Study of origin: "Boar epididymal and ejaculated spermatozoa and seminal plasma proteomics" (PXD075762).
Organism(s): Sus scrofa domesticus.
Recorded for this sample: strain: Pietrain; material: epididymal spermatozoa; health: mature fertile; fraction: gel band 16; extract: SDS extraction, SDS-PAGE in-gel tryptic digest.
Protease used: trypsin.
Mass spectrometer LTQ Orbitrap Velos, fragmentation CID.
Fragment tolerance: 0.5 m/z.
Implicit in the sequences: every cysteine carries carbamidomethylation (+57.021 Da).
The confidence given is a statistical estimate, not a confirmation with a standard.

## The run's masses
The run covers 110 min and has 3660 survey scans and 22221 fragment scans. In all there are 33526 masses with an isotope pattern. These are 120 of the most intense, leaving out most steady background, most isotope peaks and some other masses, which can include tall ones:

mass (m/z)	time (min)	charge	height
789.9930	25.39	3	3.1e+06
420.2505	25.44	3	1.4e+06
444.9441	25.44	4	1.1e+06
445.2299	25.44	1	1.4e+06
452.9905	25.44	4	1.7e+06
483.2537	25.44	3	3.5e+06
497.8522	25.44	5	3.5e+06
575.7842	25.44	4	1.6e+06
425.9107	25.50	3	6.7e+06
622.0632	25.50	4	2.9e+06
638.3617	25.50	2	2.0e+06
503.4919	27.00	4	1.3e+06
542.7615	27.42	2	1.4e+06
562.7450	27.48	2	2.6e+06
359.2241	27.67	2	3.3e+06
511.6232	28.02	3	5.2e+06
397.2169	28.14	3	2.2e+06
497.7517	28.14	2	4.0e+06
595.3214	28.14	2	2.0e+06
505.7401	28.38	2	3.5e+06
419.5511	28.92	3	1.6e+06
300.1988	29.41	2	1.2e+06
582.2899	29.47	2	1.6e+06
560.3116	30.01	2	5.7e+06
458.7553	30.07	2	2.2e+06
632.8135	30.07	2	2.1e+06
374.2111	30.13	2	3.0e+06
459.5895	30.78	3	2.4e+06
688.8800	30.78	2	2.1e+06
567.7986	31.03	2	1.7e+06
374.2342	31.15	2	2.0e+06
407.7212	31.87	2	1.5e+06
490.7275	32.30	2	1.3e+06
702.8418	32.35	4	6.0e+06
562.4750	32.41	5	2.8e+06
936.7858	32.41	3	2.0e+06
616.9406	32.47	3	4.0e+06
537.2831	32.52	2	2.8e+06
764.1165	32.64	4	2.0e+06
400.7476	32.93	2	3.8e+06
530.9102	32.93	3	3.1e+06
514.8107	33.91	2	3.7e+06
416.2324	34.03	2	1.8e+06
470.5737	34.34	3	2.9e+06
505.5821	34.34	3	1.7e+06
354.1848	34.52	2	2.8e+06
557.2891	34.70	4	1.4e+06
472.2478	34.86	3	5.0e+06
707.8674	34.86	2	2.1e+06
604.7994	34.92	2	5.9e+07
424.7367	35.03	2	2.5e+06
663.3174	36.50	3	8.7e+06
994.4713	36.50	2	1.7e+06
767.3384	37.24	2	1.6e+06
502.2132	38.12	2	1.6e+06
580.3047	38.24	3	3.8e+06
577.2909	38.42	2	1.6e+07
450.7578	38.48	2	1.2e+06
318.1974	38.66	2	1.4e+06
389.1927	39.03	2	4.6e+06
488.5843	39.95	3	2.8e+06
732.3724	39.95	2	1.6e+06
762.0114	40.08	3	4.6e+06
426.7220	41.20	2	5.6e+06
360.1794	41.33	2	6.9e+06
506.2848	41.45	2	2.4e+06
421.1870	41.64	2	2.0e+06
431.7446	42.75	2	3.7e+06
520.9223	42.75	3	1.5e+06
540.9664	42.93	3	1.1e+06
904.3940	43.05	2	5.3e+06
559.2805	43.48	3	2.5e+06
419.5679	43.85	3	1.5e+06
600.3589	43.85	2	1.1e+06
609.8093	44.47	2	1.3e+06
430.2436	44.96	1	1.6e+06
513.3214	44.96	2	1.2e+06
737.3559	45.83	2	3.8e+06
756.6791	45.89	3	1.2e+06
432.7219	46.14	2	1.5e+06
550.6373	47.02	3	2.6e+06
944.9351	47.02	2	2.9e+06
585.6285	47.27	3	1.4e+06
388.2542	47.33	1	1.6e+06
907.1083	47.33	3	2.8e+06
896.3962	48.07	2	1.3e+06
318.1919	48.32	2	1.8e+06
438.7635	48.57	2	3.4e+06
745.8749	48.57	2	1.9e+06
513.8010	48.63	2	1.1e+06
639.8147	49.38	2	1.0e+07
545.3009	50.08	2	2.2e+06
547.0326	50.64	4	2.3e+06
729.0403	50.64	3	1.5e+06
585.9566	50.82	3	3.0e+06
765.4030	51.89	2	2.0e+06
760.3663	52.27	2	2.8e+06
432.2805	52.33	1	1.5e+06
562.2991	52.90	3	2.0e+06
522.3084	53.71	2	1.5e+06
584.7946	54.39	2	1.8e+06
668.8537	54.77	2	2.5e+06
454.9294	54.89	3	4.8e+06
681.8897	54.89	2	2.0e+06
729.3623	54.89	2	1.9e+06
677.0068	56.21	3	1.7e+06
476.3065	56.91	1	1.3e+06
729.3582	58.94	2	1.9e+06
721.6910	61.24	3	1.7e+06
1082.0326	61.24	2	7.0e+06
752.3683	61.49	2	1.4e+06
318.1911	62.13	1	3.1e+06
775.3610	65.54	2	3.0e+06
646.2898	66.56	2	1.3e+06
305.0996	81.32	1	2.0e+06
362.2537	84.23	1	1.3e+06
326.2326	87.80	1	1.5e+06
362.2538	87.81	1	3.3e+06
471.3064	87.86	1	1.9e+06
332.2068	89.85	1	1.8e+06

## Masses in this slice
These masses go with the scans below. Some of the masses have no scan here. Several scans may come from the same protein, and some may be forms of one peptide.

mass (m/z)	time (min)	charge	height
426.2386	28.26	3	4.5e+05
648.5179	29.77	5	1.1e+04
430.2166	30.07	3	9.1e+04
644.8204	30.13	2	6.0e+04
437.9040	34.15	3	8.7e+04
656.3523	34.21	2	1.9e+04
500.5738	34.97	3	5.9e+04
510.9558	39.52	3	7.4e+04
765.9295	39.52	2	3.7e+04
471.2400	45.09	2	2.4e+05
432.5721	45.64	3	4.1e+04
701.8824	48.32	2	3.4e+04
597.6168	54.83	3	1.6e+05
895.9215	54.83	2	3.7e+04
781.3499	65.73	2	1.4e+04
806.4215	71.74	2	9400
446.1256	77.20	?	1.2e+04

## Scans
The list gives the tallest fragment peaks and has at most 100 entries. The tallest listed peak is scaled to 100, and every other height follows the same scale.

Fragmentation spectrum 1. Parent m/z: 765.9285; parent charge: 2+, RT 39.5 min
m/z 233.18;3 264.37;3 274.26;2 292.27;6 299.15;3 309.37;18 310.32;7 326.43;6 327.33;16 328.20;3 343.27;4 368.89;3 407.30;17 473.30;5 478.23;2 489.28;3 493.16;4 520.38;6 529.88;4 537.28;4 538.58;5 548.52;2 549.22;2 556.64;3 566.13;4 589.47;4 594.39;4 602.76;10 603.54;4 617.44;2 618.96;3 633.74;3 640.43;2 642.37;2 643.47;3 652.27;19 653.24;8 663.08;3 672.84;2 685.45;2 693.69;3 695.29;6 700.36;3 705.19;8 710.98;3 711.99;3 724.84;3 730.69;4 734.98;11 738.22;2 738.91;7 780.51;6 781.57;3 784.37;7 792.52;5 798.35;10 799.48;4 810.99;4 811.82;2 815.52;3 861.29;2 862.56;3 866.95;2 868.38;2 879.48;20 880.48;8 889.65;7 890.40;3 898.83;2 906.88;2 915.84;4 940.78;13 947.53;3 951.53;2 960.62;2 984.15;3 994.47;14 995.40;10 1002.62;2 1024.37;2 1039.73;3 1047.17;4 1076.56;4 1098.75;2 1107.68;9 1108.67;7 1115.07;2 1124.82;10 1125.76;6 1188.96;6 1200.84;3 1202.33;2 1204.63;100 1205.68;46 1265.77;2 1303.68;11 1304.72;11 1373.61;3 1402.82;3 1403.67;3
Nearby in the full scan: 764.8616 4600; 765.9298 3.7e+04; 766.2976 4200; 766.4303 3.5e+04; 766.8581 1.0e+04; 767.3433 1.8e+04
Proposed peptides:
1. KVVPIDSSANLPYK (0.99)
From: Uncharacterized protein (A0A8D1E8J2)
Assigned peaks: 1204.63 y11+; 1205.68 y11+ M+1; 879.48 y8+; 652.27 b6+ or y12++; 309.37 b3-H2O+; 407.30 y3+ or b4-NH3+; 327.33 b3+; 994.47 y9+; 1303.68 y12+; 1304.72 y12+ M+1; 1124.82 b11+; 995.40 y9+ M+1; 1107.68 y10+; 705.19 y6+; 1108.67 y10+ M+1; 1125.76 b11+ M+1; 292.27 y2-H2O+; 792.52 y7+; 537.28 b5+; 1402.82 y13+; 1403.67 y13+ M+1; 617.44 y5-NH3+

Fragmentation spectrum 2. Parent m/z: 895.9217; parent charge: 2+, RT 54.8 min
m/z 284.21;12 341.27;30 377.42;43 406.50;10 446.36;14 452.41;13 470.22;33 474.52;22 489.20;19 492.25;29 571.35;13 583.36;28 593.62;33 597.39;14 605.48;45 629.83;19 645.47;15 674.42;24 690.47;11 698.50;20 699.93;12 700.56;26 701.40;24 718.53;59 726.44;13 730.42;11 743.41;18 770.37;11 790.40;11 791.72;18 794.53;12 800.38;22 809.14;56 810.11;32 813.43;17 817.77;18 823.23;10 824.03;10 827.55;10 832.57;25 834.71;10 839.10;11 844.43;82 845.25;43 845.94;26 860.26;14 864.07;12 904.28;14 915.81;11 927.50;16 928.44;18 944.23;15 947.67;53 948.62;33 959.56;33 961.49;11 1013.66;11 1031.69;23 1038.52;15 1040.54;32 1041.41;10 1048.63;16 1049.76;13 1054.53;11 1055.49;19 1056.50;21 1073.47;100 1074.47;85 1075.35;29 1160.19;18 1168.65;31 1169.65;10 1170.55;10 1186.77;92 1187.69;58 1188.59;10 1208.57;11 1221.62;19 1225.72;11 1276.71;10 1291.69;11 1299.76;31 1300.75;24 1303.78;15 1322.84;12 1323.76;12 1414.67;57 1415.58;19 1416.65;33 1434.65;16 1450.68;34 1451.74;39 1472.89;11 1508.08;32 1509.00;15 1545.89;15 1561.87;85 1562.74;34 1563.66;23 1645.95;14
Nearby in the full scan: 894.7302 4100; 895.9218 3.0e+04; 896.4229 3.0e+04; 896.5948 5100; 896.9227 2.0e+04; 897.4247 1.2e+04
Proposed peptides:
1. TKFDLLNDTCLEGHQ (0.99)
From: Cystatin 9 like (LOC100516302, A0A4X1V144)
Assigned peaks: 1073.47 y9+; 1186.77 y10+; 1561.87 y13+; 1074.47 y9+ M+1; 844.43 y7+; 718.53 b6+; 1187.69 y10+ M+1; 1414.67 y12+; 947.67 b8+; 605.48 b5+; 845.25 y7+ M+1; 377.42 b3+; 1562.74 y13+ M+1; 1450.68 b12+; 470.22 y4+; 948.62 b8+ M+1; 959.56 y8+; 1508.08 b13+; 1299.76 y11+; 341.27 y3+; 492.25 b4+; 583.36 y5+; 700.56 b6-H2O+; 832.57 b7+; 1300.75 y11+ M+1; 1031.69 b9-NH3+; 474.52 b4-H2O+ or b8++; 1056.50 y9-NH3+; 1415.58 y12+ M+1; 743.41 y6+; 1048.63 b9+; 1509.00 b13+ M+1; 1303.78 b11-H2O+; 452.41 y4-H2O+; 1049.76 b9+ M+1; 284.21 y2+; 690.47 a6+; 1208.57 b10+

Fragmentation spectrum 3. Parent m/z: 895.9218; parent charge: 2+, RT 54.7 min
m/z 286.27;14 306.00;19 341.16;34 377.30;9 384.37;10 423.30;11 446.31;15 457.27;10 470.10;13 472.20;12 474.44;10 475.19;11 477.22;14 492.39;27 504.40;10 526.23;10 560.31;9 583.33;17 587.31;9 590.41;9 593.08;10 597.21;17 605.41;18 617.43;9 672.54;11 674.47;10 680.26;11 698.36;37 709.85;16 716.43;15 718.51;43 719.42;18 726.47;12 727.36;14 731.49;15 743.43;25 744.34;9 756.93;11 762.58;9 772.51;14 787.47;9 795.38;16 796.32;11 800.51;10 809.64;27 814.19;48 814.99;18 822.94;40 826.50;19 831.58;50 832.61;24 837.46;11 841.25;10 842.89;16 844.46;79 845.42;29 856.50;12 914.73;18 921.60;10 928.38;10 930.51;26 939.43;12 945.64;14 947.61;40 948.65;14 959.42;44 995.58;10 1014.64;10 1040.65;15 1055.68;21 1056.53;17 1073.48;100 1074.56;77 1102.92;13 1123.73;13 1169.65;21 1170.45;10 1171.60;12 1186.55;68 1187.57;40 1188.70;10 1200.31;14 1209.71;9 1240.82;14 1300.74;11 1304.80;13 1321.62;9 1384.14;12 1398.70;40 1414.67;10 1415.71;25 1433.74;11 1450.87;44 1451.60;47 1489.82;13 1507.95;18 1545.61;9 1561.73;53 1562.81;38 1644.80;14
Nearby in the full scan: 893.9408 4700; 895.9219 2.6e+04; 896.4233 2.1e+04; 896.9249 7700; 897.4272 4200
Same precursor as scan 2 and at about the same time. Shared peaks include scan 2's y5+, y6+, y7+, y8+, y9+, y10+, y12+ and y13+.
Proposed peptides:
1. TKFDLLNDTCLEGHQ (0.99)
From: Cystatin 9 like (LOC100516302, A0A4X1V144)
Assigned peaks: 1073.48 y9+; 844.46 y7+; 1074.56 y9+ M+1; 1186.55 y10+; 1561.73 y13+; 959.42 y8+; 1450.87 b12+; 718.51 b6+; 947.61 b8+; 1187.57 y10+ M+1; 822.94 b14++; 1562.81 y13+ M+1; 341.16 y3+; 845.42 y7+ M+1; 492.39 b4+; 930.51 b8-NH3+; 743.43 y6+; 605.41 b5+; 719.42 b6+ M+1; 1507.95 b13+; 583.33 y5+; 948.65 b8+ M+1; 1644.80 b14+; 470.10 y4+; 1489.82 b13-H2O+; 1304.80 b11-NH3+; 475.19 b4-NH3+; 1433.74 b12-NH3+; 474.44 b4-H2O+ or b8++; 1414.67 y12+; 744.34 y6+ M+1; 1321.62 b11+; 377.30 b3+; 587.31 b5-H2O+

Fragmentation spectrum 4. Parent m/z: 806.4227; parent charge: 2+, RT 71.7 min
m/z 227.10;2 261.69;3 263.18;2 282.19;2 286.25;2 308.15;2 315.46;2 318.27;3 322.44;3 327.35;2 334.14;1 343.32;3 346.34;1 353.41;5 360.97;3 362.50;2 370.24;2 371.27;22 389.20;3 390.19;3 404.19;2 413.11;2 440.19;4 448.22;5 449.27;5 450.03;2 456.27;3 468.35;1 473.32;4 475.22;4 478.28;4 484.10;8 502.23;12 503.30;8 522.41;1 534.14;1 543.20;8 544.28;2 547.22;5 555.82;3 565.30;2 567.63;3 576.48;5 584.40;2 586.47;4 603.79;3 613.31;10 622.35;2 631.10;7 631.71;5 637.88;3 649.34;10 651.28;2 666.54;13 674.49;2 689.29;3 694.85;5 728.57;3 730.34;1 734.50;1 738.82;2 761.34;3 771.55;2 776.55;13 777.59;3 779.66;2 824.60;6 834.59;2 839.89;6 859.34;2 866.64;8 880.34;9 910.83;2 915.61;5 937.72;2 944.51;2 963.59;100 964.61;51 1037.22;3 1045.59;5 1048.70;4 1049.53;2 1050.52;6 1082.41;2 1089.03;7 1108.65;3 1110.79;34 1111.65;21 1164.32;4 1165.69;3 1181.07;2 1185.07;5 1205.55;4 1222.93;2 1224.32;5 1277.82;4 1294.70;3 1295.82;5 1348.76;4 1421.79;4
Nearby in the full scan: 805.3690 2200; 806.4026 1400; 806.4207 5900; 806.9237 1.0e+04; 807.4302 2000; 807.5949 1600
Proposed peptides:
1. ESTALFPSIYLNTR (0.99)
From: Hyaluronidase (SPAM1, A0A8D0XRK2)
Assigned peaks: 963.59 y8+; 964.61 y8+ M+1; 1110.79 y9+; 371.27 b4-H2O+; 1111.65 y9+ M+1; 666.54 y5+; 502.23 b5+; 649.34 b6+; 866.64 y7+; 1277.82 y11-NH3+; 389.20 b4+; 318.27 b3+; 1294.70 y11+; 779.66 y6+

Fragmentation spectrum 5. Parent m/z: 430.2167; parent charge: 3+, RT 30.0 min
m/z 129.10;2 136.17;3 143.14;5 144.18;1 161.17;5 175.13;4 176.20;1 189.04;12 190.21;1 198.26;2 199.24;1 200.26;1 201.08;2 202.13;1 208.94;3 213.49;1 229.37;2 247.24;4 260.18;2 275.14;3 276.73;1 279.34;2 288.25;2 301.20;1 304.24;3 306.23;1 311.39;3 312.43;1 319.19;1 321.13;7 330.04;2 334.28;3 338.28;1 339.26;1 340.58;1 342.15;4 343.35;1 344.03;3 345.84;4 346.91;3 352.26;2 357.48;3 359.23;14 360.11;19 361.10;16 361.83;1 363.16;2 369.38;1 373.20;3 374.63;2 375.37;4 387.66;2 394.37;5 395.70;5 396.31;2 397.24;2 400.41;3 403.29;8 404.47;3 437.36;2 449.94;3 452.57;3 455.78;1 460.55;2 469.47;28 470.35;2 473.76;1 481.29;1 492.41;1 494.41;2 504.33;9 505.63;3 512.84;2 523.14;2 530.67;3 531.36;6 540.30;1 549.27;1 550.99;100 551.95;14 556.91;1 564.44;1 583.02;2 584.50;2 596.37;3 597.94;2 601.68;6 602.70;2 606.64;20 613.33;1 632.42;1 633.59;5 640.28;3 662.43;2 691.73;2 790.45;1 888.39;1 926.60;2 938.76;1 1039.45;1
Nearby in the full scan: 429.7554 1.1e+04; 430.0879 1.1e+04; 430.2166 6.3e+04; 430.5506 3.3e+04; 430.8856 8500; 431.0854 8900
Proposed peptides:
1. STYFVCKVER (0.99)
From: Uncharacterized protein (A0A8D1E8J2)
Assigned peaks: 550.99 y8++; 469.47 y7++; 189.04 b2+; 403.29 y3+; 531.36 y4+; 161.17 a2+; 175.13 y1+; 136.17 Imm-Y; 404.47 y3+ M+1; 304.24 y2+; 352.26 b3+

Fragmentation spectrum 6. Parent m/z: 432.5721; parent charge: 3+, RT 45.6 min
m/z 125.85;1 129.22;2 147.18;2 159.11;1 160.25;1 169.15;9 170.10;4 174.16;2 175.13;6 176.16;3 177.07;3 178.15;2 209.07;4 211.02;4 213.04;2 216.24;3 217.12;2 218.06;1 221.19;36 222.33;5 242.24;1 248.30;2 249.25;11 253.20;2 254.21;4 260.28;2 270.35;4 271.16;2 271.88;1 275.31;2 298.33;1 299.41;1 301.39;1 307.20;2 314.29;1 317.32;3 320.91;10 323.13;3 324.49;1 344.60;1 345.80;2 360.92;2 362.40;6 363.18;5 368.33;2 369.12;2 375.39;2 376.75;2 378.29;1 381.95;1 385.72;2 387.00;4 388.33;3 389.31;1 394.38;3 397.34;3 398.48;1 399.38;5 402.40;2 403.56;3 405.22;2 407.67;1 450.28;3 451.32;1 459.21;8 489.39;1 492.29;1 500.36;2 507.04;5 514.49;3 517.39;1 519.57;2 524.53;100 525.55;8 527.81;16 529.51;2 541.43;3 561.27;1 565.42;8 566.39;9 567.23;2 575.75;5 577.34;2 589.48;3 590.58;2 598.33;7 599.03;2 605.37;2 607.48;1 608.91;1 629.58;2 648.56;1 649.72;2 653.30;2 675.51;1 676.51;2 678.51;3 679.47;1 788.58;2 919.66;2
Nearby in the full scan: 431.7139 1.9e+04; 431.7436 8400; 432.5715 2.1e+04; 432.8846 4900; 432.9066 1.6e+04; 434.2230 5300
Proposed peptides:
1. TFMQETLKLGK (0.80)
2. other (0.20)
From: Hyaluronidase (SPAM1, A0A8D0XRK2), if the peptide is right
Assigned peaks: 524.53 y9++; 221.19 a2+; 249.25 b2+; 566.39 b10-H2O++; 317.32 y3+

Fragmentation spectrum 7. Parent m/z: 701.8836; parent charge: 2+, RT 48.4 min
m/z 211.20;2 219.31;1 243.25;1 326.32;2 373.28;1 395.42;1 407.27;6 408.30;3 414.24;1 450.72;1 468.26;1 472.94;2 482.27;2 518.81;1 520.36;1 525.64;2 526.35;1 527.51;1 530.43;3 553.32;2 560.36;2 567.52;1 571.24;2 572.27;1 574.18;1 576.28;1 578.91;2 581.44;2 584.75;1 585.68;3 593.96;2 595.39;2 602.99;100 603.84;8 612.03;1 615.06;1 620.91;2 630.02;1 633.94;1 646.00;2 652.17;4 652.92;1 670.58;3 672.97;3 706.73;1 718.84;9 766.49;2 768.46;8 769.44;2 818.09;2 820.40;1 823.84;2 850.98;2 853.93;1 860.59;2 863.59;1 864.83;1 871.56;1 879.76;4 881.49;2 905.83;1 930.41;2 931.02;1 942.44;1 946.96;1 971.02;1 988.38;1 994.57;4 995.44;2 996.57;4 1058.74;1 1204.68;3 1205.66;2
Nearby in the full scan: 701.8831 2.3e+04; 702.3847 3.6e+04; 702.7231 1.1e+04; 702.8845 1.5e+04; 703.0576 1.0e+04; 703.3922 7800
Relative to scan 1, this peptide measures about 128.09 Da lighter. The peaks in common include scan 1's y9+ and y11+. Shifted by that mass: that scan's b11+ to 996.57 (b10+ here).
Proposed peptides:
1. VVPIDSSANLPYK (0.99)
From: Uncharacterized protein (A0A8D1E8J2)
Assigned peaks: 602.99 y11++; 407.27 y3+; 996.57 b10+; 994.57 y9+; 1204.68 y11+; 593.96 y11-H2O++; 995.44 y9+ M+1; 1205.66 y11+ M+1

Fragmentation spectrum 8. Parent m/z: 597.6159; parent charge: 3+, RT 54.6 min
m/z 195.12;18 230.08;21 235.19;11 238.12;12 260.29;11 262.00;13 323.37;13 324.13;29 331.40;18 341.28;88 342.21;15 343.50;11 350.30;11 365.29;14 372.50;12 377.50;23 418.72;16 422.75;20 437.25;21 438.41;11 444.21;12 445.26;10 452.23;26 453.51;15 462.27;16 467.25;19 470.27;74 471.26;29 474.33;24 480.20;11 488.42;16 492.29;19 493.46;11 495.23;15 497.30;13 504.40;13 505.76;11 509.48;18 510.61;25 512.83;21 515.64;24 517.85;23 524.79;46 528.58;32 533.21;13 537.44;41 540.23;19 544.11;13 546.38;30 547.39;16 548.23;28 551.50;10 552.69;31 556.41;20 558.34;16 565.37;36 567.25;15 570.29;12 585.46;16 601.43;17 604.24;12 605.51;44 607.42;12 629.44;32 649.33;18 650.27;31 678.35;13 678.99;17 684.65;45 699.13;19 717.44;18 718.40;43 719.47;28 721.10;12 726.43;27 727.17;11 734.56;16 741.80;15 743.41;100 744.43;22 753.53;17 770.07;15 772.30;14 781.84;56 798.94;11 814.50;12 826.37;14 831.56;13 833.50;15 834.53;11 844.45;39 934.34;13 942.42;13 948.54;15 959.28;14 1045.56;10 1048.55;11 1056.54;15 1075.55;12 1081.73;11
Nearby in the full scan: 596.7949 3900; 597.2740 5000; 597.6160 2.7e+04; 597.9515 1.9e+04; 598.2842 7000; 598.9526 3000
Same neutral mass as scan 2, at another charge and at about the same time. Recurring here: scan 2's b4+, b6+, b9+, y3+, y4+, y6+ and y7+.
Proposed peptides:
1. TKFDLLNDTCLEGHQ (0.99)
From: Cystatin 9 like (LOC100516302, A0A4X1V144)
Assigned peaks: 743.41 y6+; 341.28 y3+; 470.27 y4+; 781.84 y13++; 524.79 b9++; 718.40 b6+; 537.44 y9++; 844.45 y7+; 565.37 y5-H2O+; 650.27 y11++; 471.26 y4+ M+1; 452.23 y4-H2O+; 474.33 b8++ or b4-H2O+; 744.43 y6+ M+1; 422.75 y7++; 492.29 b4+; 480.20 y8++; 1048.55 b9+

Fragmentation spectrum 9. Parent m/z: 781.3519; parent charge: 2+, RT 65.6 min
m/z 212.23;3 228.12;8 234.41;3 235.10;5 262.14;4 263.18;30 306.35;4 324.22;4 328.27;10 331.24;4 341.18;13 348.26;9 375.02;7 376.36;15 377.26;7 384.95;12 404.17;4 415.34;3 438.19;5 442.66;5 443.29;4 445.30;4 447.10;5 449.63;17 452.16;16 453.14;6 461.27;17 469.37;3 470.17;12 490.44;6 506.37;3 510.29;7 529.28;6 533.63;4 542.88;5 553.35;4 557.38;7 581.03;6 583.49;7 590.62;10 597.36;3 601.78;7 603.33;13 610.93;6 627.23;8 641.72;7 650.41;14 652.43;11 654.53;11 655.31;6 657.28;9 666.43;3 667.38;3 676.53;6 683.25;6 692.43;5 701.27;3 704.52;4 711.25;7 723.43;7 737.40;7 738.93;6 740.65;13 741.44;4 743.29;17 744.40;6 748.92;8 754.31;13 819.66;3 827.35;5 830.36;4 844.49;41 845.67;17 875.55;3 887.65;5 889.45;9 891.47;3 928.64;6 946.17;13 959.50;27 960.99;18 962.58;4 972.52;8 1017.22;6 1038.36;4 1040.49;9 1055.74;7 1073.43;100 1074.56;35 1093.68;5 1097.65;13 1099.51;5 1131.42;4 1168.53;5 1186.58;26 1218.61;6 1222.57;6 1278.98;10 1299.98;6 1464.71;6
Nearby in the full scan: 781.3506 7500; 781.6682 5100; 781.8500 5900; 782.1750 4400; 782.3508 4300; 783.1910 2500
Relative to scan 8, this peptide measures about 229.14 Da lighter. Recurring here: that scan's y3+, y4+, y6+, y7+ and y11++. Moved by the same mass: scan 8's b4+ to 263.18 (b2+ here).
Proposed peptides:
1. FDLLNDTCLEGHQ (0.99)
From: Cystatin 9 like (LOC100516302, A0A4X1V144)
Assigned peaks: 1073.43 y9+; 844.49 y7+; 1074.56 y9+ M+1; 263.18 b2+; 959.50 y8+; 1186.58 y10+; 461.27 a4+; 845.67 y7+ M+1; 743.29 y6+; 452.16 y4-H2O+; 376.36 b3+; 650.41 y11++; 603.33 b5+; 341.18 y3+; 470.17 y4+; 348.26 a3+; 583.49 y5+; 744.40 y6+ M+1; 1168.53 y10-H2O+; 235.10 a2+; 827.35 y7-NH3+; 324.22 y3-NH3+; 962.58 b8-NH3+; 701.27 b6-NH3+

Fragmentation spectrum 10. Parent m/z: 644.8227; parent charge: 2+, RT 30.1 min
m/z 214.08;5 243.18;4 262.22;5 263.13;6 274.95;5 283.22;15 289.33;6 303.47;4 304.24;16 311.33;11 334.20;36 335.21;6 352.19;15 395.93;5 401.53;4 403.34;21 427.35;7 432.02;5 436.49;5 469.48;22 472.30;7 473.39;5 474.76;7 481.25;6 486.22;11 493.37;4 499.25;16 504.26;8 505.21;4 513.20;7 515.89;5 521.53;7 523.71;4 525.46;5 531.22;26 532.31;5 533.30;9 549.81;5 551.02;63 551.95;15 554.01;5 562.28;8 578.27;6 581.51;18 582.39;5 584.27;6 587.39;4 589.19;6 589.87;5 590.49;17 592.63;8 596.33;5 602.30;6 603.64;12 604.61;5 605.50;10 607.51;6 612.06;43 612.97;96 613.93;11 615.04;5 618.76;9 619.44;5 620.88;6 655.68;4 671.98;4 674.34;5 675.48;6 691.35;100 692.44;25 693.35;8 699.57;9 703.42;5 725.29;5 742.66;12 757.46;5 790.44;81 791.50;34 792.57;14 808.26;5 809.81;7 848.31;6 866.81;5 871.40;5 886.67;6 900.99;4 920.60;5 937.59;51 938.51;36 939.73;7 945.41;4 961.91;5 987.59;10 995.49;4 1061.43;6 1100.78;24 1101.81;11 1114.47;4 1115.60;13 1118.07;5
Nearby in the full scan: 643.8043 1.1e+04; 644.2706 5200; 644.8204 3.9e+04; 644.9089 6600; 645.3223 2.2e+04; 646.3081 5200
Same neutral mass as scan 5, in a different charge state and at about the same time. Shared peaks include that scan's b3+, y2+, y3+, y4+, y7++ and y8++.
Proposed peptides:
1. STYFVCKVER (0.99)
From: Uncharacterized protein (A0A8D1E8J2)
Assigned peaks: 691.35 y5+; 790.44 y6+; 551.02 y8++; 937.59 y7+; 938.51 y7+ M+1; 334.20 b3-H2O+; 791.50 y6+ M+1; 531.22 y4+; 692.44 y5+ M+1; 469.48 y7++; 403.34 y3+; 304.24 y2+; 499.25 b4+; 352.19 b3+; 481.25 b4-H2O+; 674.34 y5-NH3+; 532.31 y4+ M+1; 1114.47 b9+

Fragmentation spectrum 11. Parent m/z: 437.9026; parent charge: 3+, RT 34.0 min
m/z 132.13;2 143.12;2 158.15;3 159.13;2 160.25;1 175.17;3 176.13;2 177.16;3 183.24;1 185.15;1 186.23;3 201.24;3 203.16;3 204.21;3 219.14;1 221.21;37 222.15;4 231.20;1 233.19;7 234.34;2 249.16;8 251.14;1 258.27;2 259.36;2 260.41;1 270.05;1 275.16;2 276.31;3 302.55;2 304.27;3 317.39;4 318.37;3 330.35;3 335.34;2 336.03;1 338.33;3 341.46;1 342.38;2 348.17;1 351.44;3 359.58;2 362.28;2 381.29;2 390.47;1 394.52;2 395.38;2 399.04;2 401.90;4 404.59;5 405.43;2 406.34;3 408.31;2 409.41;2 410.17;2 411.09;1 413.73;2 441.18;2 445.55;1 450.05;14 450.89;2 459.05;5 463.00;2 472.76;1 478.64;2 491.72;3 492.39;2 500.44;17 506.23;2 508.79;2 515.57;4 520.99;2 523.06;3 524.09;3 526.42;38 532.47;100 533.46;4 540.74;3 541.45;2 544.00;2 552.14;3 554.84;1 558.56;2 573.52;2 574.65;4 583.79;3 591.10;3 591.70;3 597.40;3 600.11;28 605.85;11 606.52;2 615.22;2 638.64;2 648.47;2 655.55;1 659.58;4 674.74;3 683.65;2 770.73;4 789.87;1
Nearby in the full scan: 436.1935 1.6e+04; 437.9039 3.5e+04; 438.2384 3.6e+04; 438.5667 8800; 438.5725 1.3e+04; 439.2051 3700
Proposed peptides:
1. TFM(ox)QETLKLGK (0.99)
From: Hyaluronidase (SPAM1, A0A8D0XRK2)
Assigned peaks: 532.47 y9++; 221.21 a2+; 450.05 y8-H2O++; 605.85 y10++; 249.16 b2+; 659.58 y6+; 317.39 y3+; 204.21 y2+

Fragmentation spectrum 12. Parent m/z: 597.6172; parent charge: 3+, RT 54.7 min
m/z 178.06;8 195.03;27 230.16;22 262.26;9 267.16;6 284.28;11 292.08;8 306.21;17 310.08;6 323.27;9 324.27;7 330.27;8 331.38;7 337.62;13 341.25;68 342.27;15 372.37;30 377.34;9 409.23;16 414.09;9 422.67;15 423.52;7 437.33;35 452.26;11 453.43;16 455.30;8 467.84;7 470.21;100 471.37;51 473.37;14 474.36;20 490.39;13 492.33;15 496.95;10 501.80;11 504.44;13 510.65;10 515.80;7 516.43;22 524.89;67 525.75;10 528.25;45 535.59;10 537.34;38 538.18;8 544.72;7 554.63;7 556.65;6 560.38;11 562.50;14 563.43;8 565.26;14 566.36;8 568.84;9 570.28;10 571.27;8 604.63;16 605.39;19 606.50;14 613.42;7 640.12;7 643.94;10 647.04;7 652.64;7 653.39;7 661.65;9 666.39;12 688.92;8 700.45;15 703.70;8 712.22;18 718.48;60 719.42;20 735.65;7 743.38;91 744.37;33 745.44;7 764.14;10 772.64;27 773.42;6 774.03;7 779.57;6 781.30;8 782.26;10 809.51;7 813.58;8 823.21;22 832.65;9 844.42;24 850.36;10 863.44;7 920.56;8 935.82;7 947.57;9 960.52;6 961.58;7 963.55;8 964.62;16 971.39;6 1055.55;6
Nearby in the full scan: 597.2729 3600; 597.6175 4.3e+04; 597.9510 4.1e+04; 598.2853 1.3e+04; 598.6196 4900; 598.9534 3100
Same neutral mass as scan 3, in a different charge state and at about the same time. Shared peaks include that scan's b5+, b6+, b8+, b14++, y3+, y4+, y6+ and y7+.
Proposed peptides:
1. TKFDLLNDTCLEGHQ (0.99)
From: Cystatin 9 like (LOC100516302, A0A4X1V144)
Assigned peaks: 470.21 y4+; 743.38 y6+; 341.25 y3+; 524.89 b9++; 718.48 b6+; 528.25 y9-H2O++; 537.34 y9++; 744.37 y6+ M+1; 372.37 y6++; 844.42 y7+; 230.16 b2+; 823.21 b14++; 719.42 b6+ M+1; 474.36 b8++ or b4-H2O+; 605.39 b5+; 422.67 y7++; 492.33 b4+; 700.45 b6-H2O+; 452.26 y4-H2O+; 284.28 y2+; 377.34 b3+; 947.57 b8+; 661.65 b11++; 781.30 y13++; 267.16 y2-NH3+

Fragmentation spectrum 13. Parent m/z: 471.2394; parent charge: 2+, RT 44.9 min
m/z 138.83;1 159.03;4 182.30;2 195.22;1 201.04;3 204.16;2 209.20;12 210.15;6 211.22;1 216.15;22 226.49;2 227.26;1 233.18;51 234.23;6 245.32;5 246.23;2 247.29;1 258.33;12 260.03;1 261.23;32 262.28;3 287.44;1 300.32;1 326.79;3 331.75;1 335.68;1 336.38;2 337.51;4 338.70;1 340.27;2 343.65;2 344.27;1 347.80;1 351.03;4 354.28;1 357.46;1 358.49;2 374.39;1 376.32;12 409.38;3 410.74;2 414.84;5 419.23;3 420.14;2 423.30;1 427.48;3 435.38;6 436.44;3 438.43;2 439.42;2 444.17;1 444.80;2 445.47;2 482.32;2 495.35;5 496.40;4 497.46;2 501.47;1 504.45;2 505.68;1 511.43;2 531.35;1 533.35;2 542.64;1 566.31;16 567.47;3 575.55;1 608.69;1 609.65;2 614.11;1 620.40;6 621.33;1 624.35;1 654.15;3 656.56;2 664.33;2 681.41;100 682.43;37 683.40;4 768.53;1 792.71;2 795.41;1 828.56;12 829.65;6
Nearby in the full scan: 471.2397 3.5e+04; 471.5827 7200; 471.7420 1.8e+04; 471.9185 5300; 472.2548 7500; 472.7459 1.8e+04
Proposed peptides:
1. IFDAGSFGK (0.99)
From: ADP/ATP translocase (SLC25A31, F1RRA6)
Assigned peaks: 681.41 y7+; 233.18 a2+; 682.43 y7+ M+1; 261.23 b2+; 566.31 y6+; 376.32 b3+; 828.56 y8+; 829.65 y8+ M+1; 414.84 y8++; 495.35 y5+; 567.47 y6+ M+1

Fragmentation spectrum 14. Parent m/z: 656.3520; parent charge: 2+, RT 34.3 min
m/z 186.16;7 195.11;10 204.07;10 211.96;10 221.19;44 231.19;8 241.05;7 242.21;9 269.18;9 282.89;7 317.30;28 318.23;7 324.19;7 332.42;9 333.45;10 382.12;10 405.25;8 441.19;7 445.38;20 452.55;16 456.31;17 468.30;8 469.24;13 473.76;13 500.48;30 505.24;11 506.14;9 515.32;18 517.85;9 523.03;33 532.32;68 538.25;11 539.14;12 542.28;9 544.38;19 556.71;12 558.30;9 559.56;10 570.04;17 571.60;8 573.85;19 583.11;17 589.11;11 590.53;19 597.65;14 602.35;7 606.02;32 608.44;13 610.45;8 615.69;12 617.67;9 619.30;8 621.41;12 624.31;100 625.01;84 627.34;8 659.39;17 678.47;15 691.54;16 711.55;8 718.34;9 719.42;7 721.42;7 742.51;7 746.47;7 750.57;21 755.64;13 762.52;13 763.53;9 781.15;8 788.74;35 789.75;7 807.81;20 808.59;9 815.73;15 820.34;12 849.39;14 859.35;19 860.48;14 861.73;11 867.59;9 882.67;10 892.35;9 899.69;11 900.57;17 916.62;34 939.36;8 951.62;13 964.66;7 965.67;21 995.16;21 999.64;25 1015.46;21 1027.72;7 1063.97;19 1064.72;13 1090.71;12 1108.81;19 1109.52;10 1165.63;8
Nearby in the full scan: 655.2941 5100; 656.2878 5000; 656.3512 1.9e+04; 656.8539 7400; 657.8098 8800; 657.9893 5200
The same neutral mass as scan 11, in a different charge state and at about the same time. Recurring here: scan 11's y2+, y3+, y6+, y9++ and y10++.
Proposed peptides:
1. TFM(ox)QETLKLGK (0.99)
From: Hyaluronidase (SPAM1, A0A8D0XRK2)
Assigned peaks: 532.32 y9++; 221.19 a2+; 788.74 y7+; 916.62 y8+; 606.02 y10++; 317.30 y3+; 445.38 y4+; 1108.81 b9+; 659.39 y6+; 849.39 b7-H2O+; 1090.71 b9-H2O+; 204.07 y2+; 867.59 b7+; 558.30 y5+; 231.19 b2-H2O+; 1165.63 b10+; 789.75 y7+ M+1; 186.16 y2-H2O+

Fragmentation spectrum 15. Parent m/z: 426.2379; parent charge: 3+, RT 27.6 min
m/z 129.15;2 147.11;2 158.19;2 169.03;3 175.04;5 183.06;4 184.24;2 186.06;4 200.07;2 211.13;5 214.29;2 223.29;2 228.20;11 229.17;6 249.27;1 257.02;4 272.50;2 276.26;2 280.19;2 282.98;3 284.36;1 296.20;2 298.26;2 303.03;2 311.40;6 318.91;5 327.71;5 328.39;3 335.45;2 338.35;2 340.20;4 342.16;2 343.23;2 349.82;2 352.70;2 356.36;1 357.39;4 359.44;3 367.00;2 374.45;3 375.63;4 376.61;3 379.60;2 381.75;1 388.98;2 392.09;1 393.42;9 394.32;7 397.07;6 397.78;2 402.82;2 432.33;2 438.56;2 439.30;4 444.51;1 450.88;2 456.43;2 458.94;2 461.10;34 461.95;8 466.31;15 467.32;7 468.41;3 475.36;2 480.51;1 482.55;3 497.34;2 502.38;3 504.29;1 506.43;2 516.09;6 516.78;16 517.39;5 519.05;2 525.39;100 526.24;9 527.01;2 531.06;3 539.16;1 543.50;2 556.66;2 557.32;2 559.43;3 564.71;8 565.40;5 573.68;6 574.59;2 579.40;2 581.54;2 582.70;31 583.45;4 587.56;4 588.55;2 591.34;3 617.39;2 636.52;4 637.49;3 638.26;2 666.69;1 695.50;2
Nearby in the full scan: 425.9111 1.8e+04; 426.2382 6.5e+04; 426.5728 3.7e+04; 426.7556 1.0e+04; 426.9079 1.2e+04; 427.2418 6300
Proposed peptides: unknown

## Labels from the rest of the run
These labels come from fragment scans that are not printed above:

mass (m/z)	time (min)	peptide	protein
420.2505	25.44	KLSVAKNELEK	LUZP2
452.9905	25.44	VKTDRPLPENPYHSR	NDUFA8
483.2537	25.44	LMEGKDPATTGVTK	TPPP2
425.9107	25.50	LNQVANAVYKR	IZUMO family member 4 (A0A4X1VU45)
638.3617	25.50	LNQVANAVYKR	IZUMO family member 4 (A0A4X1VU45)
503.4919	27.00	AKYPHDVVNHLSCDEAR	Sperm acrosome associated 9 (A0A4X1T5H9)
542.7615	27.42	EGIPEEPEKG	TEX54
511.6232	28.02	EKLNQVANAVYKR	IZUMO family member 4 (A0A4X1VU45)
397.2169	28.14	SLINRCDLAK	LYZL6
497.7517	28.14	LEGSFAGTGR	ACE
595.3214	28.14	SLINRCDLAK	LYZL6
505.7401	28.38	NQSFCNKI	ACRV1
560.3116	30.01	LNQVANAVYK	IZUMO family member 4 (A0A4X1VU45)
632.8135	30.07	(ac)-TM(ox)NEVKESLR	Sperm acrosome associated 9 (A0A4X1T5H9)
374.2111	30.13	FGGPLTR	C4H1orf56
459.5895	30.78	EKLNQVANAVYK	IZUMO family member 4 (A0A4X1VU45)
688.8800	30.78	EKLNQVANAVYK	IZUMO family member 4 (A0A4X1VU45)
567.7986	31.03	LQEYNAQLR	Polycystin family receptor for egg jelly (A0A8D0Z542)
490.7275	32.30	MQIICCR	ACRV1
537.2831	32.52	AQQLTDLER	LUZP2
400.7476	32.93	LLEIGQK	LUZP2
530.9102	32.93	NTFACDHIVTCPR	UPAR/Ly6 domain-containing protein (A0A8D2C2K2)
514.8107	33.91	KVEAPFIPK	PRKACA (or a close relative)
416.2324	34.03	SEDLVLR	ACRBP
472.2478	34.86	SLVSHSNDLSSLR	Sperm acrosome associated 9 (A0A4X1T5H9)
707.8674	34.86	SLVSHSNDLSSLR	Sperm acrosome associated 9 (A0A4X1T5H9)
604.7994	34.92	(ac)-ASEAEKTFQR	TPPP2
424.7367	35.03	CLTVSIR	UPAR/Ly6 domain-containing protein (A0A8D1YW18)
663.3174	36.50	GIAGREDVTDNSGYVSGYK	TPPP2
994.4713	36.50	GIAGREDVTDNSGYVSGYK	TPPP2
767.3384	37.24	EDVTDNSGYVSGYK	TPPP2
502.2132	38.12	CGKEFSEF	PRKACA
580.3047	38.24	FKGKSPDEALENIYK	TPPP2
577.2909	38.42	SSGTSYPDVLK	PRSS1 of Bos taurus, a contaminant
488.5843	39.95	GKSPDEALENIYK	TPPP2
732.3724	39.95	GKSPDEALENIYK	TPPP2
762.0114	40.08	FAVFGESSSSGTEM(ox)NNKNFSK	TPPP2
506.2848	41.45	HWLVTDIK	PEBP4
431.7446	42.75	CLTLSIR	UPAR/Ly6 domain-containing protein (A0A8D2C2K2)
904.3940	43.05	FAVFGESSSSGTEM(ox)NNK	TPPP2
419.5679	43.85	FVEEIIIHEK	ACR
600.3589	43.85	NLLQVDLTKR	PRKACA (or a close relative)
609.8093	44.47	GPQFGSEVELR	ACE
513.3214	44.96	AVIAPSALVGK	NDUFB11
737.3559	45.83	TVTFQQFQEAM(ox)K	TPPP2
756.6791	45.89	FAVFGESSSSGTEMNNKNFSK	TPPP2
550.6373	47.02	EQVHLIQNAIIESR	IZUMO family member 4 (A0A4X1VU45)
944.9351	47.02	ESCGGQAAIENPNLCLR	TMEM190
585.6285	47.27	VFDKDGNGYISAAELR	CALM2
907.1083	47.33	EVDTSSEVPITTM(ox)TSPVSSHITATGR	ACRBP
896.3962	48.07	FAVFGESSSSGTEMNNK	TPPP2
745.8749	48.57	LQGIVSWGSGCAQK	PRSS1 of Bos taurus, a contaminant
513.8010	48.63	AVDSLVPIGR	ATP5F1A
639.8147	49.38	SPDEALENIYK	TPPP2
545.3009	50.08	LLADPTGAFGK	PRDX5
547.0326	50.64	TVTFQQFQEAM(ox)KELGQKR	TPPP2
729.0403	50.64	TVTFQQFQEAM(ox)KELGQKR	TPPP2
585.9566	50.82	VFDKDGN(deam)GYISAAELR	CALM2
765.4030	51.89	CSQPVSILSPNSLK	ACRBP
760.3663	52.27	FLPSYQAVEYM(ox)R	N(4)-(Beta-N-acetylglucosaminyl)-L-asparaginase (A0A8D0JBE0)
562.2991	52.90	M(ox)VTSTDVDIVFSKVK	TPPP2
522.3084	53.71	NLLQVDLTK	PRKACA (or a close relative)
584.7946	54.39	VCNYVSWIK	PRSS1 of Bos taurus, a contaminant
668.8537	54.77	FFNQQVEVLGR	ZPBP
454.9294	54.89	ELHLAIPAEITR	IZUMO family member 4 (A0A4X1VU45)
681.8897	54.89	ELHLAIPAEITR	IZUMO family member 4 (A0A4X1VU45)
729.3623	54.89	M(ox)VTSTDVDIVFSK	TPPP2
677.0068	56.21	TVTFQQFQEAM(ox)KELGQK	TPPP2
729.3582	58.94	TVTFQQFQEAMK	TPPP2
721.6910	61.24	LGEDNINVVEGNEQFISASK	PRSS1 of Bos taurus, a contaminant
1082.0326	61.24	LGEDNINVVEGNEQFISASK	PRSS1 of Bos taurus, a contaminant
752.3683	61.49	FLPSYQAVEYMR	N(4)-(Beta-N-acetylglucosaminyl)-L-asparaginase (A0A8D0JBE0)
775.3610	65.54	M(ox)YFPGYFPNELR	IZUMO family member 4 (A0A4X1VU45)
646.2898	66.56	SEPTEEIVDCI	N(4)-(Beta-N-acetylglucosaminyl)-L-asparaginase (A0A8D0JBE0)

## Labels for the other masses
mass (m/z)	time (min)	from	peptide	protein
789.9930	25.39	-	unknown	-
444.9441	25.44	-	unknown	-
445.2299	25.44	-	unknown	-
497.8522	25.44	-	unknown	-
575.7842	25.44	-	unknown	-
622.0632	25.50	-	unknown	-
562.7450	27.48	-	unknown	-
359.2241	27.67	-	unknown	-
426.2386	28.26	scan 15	unknown	-
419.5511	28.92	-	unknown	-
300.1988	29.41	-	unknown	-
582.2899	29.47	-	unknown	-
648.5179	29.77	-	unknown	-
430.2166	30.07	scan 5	STYFVCKVER	Uncharacterized protein (A0A8D1E8J2)
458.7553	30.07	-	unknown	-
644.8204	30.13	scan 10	STYFVCKVER	Uncharacterized protein (A0A8D1E8J2)
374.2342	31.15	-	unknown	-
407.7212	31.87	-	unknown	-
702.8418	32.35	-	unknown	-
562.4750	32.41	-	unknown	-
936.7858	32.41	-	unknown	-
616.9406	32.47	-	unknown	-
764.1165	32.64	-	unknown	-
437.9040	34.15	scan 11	TFM(ox)QETLKLGK	SPAM1
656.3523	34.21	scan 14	TFM(ox)QETLKLGK	SPAM1
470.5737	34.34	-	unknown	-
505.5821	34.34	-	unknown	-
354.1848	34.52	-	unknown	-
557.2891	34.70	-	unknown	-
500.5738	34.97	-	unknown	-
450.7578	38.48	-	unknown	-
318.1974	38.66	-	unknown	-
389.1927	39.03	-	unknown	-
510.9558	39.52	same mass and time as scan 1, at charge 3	KVVPIDSSANLPYK	Uncharacterized protein (A0A8D1E8J2)
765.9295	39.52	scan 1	KVVPIDSSANLPYK	Uncharacterized protein (A0A8D1E8J2)
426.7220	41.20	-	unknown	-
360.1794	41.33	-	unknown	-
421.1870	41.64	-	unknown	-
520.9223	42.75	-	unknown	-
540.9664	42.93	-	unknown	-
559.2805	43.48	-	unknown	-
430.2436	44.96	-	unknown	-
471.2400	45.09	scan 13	IFDAGSFGK	SLC25A31
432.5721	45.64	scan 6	TFMQETLKLGK (uncertain)	SPAM1, if the peptide is right
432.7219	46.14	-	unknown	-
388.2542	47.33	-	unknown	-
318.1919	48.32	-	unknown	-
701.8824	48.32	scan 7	VVPIDSSANLPYK	Uncharacterized protein (A0A8D1E8J2)
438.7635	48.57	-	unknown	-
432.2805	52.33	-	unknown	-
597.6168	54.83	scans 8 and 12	TKFDLLNDTCLEGHQ	Cystatin 9 like (A0A4X1V144)
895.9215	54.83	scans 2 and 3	TKFDLLNDTCLEGHQ	Cystatin 9 like (A0A4X1V144)
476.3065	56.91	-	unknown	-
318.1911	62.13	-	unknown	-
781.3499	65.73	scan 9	FDLLNDTCLEGHQ	Cystatin 9 like (A0A4X1V144)
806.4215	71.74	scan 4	ESTALFPSIYLNTR	SPAM1
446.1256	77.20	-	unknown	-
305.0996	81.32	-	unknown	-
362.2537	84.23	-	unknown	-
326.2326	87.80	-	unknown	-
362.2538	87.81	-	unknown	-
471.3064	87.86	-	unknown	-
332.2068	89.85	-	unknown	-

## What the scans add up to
- Scans 1, 5, 7 and 10: 3 peptides of Uncharacterized protein (A0A8D1E8J2). These scans cover residues 70-79 and 130-143 of its 174 residues.
- Scans 2, 3, 8, 9 and 12: 2 peptides of Cystatin 9 like (LOC100516302, A0A4X1V144). These scans cover residues 135-149 of its 149 residues.
- Scans 4, 11 and 14: 2 peptides of Hyaluronidase (SPAM1, A0A8D0XRK2). These scans cover residues 198-208 and 255-268 of its 493 residues. Scan 6 may belong here too.